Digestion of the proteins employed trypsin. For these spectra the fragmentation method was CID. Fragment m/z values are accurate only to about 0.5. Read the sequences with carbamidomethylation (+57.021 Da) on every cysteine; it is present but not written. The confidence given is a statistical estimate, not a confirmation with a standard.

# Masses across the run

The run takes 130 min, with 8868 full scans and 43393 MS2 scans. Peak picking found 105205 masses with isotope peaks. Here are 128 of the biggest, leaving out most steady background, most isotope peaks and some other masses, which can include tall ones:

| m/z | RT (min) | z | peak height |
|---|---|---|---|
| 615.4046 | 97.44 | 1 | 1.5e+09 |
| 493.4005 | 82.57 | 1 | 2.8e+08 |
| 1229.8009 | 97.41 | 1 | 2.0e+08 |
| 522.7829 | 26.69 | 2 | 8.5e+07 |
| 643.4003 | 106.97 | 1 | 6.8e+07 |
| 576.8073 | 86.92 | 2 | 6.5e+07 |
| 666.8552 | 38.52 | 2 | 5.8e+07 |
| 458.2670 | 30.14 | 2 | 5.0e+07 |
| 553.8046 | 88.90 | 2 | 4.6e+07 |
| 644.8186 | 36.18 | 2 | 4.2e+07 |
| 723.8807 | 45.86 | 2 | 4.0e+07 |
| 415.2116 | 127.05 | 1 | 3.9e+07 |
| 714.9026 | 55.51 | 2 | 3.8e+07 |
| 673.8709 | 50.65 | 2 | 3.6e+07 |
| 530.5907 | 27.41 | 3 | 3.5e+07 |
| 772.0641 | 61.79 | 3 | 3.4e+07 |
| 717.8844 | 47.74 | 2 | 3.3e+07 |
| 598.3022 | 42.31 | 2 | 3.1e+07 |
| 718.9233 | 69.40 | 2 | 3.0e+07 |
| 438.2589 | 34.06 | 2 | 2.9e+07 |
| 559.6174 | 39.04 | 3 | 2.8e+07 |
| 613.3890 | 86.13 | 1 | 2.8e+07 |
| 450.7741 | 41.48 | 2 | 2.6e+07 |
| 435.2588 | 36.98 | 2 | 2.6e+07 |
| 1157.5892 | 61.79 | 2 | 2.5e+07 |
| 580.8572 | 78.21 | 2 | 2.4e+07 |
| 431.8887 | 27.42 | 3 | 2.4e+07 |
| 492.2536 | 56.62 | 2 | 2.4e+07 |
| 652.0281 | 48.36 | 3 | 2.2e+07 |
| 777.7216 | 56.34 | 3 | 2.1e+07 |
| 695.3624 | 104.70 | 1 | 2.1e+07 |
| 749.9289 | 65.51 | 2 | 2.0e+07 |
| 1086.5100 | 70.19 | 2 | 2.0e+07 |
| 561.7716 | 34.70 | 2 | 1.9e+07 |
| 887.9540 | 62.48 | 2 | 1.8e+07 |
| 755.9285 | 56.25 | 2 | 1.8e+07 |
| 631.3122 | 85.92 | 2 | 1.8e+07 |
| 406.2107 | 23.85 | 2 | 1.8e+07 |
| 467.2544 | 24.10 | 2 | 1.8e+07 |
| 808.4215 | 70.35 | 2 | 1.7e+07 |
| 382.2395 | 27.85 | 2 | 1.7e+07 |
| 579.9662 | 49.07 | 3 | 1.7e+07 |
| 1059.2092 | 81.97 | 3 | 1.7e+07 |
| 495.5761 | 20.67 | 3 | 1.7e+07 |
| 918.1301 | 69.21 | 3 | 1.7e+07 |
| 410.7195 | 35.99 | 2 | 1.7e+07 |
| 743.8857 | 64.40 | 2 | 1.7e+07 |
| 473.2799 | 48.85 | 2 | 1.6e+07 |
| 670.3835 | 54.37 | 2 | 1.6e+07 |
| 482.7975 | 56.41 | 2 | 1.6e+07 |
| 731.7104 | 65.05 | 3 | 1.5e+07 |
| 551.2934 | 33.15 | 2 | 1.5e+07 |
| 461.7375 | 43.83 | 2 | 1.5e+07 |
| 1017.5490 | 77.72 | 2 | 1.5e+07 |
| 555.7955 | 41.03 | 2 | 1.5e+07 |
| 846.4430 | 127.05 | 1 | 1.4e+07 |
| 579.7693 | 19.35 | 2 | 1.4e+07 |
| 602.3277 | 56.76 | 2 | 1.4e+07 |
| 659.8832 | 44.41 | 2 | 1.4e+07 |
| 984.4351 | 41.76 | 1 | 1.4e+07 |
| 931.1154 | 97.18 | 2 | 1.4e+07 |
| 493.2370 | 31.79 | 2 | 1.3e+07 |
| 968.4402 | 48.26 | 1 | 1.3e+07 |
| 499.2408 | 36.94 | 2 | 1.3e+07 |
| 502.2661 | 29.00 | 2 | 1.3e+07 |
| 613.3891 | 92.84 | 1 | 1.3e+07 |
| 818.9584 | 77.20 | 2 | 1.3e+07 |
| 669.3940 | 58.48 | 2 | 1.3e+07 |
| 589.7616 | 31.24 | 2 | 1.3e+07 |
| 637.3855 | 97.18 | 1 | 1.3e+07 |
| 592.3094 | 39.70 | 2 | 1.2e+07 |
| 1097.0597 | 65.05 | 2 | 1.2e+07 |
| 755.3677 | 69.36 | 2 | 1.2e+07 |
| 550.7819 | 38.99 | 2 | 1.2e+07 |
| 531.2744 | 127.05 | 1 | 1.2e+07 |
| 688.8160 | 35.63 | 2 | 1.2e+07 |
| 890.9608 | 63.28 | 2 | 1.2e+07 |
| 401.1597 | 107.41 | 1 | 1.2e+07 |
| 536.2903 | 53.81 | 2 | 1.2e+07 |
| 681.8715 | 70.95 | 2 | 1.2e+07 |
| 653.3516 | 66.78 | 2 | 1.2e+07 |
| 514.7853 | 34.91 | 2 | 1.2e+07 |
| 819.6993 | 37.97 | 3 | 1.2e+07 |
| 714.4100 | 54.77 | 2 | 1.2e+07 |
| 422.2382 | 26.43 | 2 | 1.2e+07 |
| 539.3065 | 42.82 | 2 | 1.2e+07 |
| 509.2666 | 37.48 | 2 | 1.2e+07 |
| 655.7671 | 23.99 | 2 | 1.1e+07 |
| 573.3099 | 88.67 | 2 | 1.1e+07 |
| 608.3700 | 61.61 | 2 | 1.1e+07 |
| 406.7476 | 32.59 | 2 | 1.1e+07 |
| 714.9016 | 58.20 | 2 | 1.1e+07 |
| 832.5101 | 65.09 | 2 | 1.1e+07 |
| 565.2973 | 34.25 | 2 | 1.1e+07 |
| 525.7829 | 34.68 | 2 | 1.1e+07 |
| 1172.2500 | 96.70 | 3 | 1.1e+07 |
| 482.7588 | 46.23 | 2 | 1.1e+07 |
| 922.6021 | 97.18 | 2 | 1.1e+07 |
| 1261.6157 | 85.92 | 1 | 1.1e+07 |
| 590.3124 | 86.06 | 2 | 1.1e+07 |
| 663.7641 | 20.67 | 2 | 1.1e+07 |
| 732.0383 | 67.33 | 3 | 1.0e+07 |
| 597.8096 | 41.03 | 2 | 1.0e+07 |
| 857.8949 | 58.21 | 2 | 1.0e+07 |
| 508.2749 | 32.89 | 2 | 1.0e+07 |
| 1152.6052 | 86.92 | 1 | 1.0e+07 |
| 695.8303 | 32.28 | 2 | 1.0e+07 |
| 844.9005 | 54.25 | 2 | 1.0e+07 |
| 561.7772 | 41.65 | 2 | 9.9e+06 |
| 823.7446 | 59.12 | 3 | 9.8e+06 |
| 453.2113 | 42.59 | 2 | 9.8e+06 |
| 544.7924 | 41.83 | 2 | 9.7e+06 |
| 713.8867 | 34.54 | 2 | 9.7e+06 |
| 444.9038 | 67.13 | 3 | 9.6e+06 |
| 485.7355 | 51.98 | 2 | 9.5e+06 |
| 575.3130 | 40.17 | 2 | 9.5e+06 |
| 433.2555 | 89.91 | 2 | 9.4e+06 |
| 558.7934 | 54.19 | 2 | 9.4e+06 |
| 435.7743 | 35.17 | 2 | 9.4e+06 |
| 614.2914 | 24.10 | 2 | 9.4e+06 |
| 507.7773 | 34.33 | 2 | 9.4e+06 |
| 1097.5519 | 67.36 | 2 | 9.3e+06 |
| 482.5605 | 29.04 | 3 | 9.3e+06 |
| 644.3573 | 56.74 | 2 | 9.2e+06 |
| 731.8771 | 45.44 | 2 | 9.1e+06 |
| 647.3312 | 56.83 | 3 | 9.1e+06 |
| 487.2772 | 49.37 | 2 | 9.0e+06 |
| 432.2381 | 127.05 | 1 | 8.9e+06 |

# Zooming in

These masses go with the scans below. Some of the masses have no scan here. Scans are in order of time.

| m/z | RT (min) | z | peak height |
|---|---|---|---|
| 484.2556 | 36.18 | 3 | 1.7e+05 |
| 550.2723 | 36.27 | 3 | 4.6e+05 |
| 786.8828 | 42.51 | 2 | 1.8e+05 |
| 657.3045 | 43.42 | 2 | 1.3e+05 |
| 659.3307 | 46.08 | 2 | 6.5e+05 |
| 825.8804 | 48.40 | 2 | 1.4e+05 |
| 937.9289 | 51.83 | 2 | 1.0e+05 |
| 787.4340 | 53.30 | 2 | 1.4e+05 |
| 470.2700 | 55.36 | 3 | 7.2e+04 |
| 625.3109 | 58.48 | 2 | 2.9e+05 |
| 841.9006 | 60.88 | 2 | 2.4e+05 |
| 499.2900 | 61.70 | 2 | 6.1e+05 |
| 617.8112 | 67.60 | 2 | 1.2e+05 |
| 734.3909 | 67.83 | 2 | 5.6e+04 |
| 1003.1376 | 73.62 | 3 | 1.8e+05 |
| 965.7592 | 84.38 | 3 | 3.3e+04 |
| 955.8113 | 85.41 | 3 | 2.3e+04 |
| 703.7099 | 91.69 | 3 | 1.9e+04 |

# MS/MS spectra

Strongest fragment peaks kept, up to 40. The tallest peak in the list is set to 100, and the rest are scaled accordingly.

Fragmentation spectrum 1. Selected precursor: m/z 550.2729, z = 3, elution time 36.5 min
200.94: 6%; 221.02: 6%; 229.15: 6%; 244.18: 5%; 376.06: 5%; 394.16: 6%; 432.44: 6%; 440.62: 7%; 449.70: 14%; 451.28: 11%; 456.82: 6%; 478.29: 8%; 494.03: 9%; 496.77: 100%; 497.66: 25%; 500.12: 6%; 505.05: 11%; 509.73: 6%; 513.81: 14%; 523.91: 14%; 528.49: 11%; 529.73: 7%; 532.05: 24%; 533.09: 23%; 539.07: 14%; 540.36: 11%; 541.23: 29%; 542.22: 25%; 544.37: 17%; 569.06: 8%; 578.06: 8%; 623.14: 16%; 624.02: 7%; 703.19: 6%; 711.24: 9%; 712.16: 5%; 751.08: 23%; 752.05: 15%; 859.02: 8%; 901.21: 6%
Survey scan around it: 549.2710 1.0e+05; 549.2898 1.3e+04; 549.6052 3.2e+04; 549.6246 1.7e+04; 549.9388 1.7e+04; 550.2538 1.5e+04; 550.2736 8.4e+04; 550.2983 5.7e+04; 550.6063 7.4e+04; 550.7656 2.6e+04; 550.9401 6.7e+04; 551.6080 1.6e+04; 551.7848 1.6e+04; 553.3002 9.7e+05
Suggested sequence: LNIHEYQGAELM[+15.9949]SK [strong, 95%]
Ions assigned: 751.08 -> y7, 544.37 -> precursor-H2O+++, 623.14 -> y5, 449.70 -> b7++, 513.81 -> b9++, 505.05 -> b9-NH3++ or b9-H2O++, 494.03 -> y4, 711.24 -> y12++, 478.29 -> b8++ or b4, 578.06 -> b10++, 569.06 -> b10-H2O++, 624.02 -> y5 M+1, 376.06 -> y7++

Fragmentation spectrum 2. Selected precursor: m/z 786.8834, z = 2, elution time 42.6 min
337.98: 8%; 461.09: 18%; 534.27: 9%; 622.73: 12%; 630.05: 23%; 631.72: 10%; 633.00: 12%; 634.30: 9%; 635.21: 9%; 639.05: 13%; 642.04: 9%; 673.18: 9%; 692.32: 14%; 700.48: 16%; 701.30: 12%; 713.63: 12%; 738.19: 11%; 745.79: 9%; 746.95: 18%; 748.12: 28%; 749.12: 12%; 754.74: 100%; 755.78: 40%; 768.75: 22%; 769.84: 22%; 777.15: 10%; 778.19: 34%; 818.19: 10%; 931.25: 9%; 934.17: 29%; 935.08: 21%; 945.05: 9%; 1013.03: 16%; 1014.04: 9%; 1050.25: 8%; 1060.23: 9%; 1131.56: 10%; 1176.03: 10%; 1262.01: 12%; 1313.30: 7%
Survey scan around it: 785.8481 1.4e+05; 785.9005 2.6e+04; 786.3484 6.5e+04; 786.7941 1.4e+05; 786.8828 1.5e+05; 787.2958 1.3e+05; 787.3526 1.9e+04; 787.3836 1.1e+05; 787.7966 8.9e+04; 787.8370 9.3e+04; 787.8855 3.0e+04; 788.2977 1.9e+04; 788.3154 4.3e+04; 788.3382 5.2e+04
Suggested sequence: [+42.0106]-M[+15.9949]DHAELTTEQVLK [very strong, 99%]
Ions assigned: 778.19 -> precursor-H2O++, 700.48 -> y6-NH3, 692.32 -> y12++, 1131.56 -> y10, 642.04 -> b5, 1313.30 -> b11

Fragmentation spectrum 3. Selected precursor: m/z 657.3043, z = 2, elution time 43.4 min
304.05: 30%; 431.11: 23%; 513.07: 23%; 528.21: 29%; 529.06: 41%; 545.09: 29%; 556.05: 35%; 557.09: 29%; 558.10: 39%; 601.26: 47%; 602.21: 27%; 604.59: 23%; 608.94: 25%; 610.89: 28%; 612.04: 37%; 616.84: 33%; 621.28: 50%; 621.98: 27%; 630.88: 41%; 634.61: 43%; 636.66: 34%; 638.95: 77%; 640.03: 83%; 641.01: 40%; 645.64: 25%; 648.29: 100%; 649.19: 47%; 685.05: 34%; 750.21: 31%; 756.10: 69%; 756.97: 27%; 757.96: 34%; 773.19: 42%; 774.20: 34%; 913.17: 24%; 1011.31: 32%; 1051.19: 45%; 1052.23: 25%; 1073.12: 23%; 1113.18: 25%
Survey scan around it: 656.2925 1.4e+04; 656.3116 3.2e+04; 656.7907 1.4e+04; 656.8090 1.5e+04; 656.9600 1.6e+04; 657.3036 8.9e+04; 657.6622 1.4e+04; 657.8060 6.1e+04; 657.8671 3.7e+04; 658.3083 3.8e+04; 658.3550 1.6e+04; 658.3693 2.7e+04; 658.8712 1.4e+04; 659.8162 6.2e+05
Suggested sequence: FDDYDLNNVAK [strong, 90%]
Ions assigned: 648.29 -> precursor-H2O++, 773.19 -> y7, 528.21 -> y5-NH3, 545.09 -> y5, 431.11 -> y4, 513.07 -> a4

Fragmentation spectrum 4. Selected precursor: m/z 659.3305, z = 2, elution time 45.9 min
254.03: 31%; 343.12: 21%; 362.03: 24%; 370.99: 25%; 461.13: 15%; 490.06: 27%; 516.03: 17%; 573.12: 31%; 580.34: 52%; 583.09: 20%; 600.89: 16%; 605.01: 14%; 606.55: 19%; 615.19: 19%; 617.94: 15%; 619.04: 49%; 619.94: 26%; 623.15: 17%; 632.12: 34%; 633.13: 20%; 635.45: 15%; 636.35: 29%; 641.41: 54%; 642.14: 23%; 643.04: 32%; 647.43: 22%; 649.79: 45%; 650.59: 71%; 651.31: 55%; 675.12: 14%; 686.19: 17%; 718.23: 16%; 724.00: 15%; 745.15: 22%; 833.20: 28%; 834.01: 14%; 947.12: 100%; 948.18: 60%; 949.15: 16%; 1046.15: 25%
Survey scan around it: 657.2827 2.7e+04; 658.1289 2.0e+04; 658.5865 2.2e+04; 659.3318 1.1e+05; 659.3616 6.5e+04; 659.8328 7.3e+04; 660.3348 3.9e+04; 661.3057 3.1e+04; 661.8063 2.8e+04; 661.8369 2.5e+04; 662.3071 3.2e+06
Suggested sequence: ASLVNDVEDVEK [strong, 85%] or ASLVNDIDDVEK [very weak, 10%]
Ions assigned, assuming the first: 947.12 -> y8, 650.59 -> precursor-H2O++, 948.18 -> y8 M+1, 580.34 -> y10++, 619.04 -> y5, 254.03 -> b3-H2O, 833.20 -> y7, 490.06 -> y4, 619.94 -> y5 M+1, 1046.15 -> y9, 370.99 -> b4, 343.12 -> a4, 583.09 -> b6-NH3, 718.23 -> y6, 834.01 -> y7 M+1

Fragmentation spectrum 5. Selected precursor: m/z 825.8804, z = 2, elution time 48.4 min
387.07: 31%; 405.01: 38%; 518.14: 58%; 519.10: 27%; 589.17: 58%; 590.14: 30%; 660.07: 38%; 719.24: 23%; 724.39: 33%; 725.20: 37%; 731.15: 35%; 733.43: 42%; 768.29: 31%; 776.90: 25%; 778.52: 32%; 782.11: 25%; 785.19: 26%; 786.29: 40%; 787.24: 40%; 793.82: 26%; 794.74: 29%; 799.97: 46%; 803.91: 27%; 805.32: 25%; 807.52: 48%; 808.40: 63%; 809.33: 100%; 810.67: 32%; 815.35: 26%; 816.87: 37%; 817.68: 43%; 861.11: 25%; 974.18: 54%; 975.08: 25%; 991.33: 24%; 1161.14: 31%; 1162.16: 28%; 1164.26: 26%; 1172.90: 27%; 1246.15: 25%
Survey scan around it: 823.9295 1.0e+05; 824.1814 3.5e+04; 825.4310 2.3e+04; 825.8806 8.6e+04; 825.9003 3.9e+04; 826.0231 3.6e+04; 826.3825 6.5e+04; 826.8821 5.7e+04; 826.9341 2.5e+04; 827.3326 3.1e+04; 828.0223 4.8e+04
Suggested sequence: DSVDM[+15.9949]LNEAAALEEK [very strong, 99%]
Ions assigned: 518.14 -> y4, 589.17 -> y5, 974.18 -> y9, 817.68 -> precursor-NH3++, 405.01 -> y3, 660.07 -> y6, 816.87 -> precursor-H2O++, 725.20 -> y13++, 731.15 -> y7, 768.29 -> y14++, 590.14 -> y5 M+1, 519.10 -> y4 M+1, 975.08 -> y9 M+1, 991.33 -> b9

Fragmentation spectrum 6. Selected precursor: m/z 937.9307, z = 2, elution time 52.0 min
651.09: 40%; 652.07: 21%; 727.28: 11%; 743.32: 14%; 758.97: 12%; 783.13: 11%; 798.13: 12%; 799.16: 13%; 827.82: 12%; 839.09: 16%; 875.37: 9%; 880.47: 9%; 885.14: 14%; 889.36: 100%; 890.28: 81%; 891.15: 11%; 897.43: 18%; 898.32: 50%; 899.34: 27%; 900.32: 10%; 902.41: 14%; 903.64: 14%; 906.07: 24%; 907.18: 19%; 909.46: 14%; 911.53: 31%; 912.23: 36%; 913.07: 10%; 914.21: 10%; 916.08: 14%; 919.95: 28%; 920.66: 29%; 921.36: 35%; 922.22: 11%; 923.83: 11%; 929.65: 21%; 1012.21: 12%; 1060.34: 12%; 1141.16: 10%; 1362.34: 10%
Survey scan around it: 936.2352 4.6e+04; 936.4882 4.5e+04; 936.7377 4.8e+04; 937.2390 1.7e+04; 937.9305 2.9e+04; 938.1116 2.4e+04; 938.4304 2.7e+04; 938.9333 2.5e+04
Suggested sequence: VVSIDGYEDVM[+15.9949]PYSER [strong, 90%]
Ions assigned: 651.09 -> y5, 652.07 -> y5 M+1, 897.43 -> y7, 798.13 -> y6, 1012.21 -> y8, 1141.16 -> y9

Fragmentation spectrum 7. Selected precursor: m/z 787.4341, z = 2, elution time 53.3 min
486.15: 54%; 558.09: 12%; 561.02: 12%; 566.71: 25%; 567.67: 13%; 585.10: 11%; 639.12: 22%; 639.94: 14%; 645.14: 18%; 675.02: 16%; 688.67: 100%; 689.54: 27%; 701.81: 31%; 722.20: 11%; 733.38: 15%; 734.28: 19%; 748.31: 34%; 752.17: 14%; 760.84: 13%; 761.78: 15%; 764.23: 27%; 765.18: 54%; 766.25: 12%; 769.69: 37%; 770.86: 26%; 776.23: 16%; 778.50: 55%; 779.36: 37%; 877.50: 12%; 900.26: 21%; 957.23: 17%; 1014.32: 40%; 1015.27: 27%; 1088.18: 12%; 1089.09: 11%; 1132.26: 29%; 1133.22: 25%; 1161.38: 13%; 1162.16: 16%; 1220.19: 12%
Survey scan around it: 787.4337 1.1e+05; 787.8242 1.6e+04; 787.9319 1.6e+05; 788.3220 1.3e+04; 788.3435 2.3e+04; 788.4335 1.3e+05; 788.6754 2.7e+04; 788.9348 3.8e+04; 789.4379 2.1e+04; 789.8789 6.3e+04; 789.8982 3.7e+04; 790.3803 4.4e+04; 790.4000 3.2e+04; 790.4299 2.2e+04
Suggested sequence: QILSPETGYVPITR [strong, 90%]
Ions assigned: 778.50 -> precursor-H2O++, 486.15 -> y4, 748.31 -> y6, 1132.26 -> y10, 566.71 -> y10++, 1133.22 -> y10 M+1, 585.10 -> y5

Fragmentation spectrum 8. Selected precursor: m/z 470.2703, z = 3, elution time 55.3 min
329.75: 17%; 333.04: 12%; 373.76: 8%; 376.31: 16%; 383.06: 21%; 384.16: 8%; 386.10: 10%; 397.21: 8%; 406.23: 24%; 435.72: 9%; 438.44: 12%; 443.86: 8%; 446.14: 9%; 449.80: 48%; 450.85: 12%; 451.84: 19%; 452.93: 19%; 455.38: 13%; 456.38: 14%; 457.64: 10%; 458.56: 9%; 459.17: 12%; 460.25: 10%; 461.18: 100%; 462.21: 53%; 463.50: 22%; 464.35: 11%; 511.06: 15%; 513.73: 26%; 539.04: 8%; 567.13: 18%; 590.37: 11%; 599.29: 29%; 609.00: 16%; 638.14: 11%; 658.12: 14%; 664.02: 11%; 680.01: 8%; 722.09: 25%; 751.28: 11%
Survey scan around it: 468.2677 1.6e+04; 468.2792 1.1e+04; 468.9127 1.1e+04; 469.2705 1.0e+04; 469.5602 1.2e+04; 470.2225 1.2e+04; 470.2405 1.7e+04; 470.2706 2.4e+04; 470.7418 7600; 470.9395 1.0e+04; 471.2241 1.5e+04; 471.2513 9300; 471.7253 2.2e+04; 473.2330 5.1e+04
Suggested sequence: KIEAPVLFQGIGH [very strong, 99%]
Ions assigned: 449.80 -> b8++, 513.73 -> b9++, 383.06 -> y4, 329.75 -> y6++, 376.31 -> b7++, 511.06 -> y5, 658.12 -> y6, 638.14 -> b6, 751.28 -> b7, 386.10 -> y7++, 435.72 -> y8++

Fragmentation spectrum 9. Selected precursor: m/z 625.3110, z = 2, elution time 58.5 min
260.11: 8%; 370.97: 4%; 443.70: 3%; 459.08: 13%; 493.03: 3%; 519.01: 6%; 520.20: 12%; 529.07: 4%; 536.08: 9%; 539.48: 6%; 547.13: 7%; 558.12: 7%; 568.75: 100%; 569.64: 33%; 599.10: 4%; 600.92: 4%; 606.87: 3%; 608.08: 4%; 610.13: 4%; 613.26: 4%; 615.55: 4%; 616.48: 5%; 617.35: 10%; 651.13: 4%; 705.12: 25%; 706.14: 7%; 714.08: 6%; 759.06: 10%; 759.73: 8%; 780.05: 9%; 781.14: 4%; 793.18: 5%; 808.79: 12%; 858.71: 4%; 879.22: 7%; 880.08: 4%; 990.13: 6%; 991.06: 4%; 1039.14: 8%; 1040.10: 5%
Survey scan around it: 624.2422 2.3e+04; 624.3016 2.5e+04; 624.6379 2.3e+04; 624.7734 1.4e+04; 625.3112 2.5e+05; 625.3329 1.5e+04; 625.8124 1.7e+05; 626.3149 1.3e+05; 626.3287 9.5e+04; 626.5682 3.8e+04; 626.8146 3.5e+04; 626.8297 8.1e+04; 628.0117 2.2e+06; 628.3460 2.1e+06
Suggested sequence: IPCVEDFELK [very strong, 99%]
Ions assigned: 568.75 -> y9++, 520.20 -> y8++, 780.05 -> y6, 536.08 -> y4, 260.11 -> y2, 1039.14 -> y8, 879.22 -> y7, 990.13 -> b8, 714.08 -> b6, 519.01 -> y4-NH3, 1040.10 -> y8 M+1, 991.06 -> b8 M+1, 599.10 -> b5, 781.14 -> y6 M+1, 880.08 -> y7 M+1, 651.13 -> y5

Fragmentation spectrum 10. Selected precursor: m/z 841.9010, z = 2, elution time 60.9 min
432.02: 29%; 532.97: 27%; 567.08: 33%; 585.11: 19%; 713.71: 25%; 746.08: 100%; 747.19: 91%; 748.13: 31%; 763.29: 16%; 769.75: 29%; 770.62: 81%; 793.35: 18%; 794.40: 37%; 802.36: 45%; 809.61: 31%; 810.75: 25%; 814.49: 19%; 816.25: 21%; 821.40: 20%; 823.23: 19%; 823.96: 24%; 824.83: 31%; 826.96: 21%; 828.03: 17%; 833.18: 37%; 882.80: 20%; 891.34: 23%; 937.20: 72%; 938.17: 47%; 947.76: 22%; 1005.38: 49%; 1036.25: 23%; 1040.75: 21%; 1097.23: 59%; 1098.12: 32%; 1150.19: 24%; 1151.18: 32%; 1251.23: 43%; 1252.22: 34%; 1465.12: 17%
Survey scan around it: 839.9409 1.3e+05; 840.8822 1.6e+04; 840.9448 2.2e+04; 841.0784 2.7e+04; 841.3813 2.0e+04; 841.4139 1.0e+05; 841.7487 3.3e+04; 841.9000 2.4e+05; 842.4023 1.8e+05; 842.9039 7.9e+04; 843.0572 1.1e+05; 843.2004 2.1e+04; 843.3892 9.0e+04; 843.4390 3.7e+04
Suggested sequence: [+42.0106]-M[+15.9949]EITNVNEYEAIAK [strong, 90%]
Ions assigned: 746.08 -> b6, 937.20 -> y8, 938.17 -> y8 M+1, 1251.23 -> y11, 1252.22 -> y11 M+1, 432.02 -> b3, 532.97 -> b4, 1150.19 -> y10, 1036.25 -> y9, 823.23 -> y7

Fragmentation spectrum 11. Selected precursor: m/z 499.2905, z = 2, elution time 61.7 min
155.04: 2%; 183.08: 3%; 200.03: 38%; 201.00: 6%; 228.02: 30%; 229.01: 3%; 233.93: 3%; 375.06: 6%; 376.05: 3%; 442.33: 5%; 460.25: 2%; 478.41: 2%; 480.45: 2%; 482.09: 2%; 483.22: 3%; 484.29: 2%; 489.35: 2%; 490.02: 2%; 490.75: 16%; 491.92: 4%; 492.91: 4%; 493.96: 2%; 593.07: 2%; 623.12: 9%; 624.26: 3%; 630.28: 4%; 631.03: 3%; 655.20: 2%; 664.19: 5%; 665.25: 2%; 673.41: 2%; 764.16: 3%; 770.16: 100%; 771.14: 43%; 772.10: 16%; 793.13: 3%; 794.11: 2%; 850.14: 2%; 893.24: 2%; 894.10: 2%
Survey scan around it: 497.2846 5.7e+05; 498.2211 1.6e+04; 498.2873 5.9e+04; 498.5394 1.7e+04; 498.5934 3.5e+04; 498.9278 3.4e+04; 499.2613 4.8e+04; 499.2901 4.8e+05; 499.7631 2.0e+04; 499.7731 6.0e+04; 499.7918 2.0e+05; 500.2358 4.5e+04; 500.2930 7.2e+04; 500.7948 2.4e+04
Suggested sequence: NLFYIVTK [very weak, 25%] or NLFYLISK [very weak, 10%] or NIFYIISK [very weak, 10%] or NIFYLISK [very weak, 10%]
Ions assigned, assuming the first: 770.16 -> y6, 771.14 -> y6 M+1, 200.03 -> a2, 228.02 -> b2, 623.12 -> y5, 375.06 -> b3, 624.26 -> y5 M+1, 460.25 -> y4

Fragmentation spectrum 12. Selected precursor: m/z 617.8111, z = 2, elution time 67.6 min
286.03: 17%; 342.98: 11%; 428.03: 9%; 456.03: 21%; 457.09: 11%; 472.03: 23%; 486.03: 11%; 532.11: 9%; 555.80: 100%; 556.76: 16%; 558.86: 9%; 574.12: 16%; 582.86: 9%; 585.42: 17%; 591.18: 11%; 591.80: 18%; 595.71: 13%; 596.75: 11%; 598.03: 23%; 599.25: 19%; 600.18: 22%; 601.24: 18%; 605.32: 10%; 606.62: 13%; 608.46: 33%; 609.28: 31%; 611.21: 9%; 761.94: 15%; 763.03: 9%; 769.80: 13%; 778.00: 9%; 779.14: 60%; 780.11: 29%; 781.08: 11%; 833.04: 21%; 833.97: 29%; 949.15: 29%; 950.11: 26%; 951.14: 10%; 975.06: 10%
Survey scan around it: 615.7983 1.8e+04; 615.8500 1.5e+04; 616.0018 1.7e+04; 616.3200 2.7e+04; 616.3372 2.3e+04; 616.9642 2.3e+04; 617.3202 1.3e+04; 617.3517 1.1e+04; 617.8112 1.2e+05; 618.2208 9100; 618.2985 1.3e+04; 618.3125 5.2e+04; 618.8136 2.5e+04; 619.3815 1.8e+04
Suggested sequence: DGIGICFPDIK [very strong, 99%]
Ions assigned: 779.14 -> y6, 608.46 -> precursor-H2O++, 780.11 -> y6 M+1, 949.15 -> y8, 472.03 -> y4, 598.03 -> b6-H2O, 456.03 -> b5, 286.03 -> b3, 342.98 -> b4, 975.06 -> b9

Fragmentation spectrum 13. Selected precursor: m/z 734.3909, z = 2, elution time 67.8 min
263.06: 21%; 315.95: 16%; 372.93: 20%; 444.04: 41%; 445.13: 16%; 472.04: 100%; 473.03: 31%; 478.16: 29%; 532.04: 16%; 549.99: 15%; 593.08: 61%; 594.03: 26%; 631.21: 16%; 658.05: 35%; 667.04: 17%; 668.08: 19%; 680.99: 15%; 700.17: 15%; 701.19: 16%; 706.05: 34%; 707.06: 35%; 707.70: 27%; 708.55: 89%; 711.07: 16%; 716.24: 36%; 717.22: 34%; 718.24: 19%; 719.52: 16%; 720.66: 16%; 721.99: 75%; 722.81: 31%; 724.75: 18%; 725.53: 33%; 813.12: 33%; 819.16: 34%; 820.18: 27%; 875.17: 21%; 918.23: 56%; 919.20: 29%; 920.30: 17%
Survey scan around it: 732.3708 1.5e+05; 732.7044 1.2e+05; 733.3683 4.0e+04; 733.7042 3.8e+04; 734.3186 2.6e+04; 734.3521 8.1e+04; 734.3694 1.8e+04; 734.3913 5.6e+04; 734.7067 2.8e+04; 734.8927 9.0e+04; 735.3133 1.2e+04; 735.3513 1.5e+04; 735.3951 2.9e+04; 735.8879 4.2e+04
Suggested sequence: FDSSIVLIDPYAK [very strong, 99%]
Ions assigned: 593.08 -> y5, 918.23 -> y8, 819.16 -> y7, 706.05 -> y6, 725.53 -> precursor-H2O++, 478.16 -> y4, 919.20 -> y8 M+1, 594.03 -> y5 M+1, 875.17 -> b8, 263.06 -> b2, 532.04 -> b5-H2O, 549.99 -> b5

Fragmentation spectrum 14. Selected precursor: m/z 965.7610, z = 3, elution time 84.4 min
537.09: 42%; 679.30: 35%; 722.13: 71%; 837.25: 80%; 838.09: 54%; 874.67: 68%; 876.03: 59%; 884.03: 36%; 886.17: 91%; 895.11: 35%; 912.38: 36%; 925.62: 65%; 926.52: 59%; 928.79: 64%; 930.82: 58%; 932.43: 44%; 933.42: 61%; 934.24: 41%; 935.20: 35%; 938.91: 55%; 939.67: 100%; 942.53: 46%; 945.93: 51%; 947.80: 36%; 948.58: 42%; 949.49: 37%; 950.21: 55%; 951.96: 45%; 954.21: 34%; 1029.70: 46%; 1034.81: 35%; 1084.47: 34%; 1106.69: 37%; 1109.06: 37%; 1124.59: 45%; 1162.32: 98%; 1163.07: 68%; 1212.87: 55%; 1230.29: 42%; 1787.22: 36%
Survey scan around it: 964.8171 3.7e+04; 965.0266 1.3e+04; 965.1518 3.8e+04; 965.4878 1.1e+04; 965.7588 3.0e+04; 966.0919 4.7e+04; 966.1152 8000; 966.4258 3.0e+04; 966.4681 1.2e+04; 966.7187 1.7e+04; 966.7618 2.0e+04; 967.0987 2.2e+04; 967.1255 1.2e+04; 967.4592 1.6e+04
Suggested sequence: GFGFVTM[+15.9949]ASEAEMNDAISALDGQTM[+15.9949]GGR [weak, 40%] or GFGFVTMASEAEM[+15.9949]NDAISALDGQTM[+15.9949]GGR [very weak, 20%]
Ions assigned, assuming the first: 837.25 -> y8, 722.13 -> y7, 928.79 -> b18-H2O++, 950.21 -> y9, 838.09 -> y8 M+1, 1029.70 -> b20++, 537.09 -> y5, 1230.29 -> b24++, 1034.81 -> y20++

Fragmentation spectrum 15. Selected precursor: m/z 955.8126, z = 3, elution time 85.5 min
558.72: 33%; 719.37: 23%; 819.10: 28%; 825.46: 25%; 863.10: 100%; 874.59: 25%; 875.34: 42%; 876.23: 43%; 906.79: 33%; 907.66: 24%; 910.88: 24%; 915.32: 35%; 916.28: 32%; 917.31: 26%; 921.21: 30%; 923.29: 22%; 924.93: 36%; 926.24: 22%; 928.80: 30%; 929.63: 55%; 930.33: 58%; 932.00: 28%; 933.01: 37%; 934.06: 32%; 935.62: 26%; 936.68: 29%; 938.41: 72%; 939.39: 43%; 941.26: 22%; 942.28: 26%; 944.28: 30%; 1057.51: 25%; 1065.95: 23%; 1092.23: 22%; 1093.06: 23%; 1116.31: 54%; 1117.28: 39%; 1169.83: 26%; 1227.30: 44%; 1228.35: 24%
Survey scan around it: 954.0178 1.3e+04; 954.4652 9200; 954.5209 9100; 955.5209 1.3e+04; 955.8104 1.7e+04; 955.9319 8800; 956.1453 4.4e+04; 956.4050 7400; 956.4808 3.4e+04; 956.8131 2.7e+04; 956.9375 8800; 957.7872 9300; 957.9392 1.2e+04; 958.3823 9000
Suggested sequence: GGFPSFAGYGNPYIYGTPSLEYPGLIK [weak, 60%]
Ions assigned: 1116.31 -> y10, 875.34 -> b17++, 1117.28 -> y10 M+1, 558.72 -> y10++, 819.10 -> y7, 1169.83 -> b22++, 719.37 -> y13++, 941.26 -> b10

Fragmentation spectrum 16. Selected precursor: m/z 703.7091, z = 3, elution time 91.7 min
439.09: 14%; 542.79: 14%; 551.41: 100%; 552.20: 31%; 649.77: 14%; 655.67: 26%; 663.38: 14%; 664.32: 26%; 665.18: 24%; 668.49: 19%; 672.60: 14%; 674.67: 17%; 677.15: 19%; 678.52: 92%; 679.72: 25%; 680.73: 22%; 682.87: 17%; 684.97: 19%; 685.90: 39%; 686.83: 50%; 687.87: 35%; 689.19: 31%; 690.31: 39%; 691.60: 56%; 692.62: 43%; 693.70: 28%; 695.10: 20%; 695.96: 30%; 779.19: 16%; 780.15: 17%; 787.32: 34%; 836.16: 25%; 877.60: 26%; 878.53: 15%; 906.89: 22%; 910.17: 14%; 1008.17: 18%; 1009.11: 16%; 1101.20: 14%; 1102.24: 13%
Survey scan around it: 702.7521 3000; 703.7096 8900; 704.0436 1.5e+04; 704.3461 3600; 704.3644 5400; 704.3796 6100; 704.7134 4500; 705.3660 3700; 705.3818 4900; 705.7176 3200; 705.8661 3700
Suggested sequence: EFLFGSLDVPLSNLETSLK [weak, 60%]
Ions assigned: 551.41 -> y10++, 690.31 -> y6, 787.32 -> y15++, 663.38 -> b6-H2O

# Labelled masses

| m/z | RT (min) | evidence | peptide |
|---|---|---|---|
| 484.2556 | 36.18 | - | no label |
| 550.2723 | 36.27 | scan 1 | LNIHEYQGAELM[+15.9949]SK |
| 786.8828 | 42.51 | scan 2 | [+42.0106]-M[+15.9949]DHAELTTEQVLK |
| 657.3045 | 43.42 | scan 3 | FDDYDLNNVAK |
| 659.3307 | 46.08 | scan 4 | ASLVNDVEDVEK |
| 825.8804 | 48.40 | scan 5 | DSVDM[+15.9949]LNEAAALEEK |
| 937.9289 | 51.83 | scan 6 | VVSIDGYEDVM[+15.9949]PYSER |
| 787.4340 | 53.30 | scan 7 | QILSPETGYVPITR |
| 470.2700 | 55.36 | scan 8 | KIEAPVLFQGIGH |
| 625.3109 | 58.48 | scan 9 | IPCVEDFELK |
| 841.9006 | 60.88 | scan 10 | [+42.0106]-M[+15.9949]EITNVNEYEAIAK |
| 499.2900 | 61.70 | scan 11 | NLFYIVTK (only a guess) |
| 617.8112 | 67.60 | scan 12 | DGIGICFPDIK |
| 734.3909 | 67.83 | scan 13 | FDSSIVLIDPYAK |
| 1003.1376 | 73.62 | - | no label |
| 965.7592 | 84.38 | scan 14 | GFGFVTM[+15.9949]ASEAEMNDAISALDGQTM[+15.9949]GGR (only a guess) |
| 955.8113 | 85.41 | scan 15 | GGFPSFAGYGNPYIYGTPSLEYPGLIK (uncertain) |
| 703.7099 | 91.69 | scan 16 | EFLFGSLDVPLSNLETSLK (uncertain) |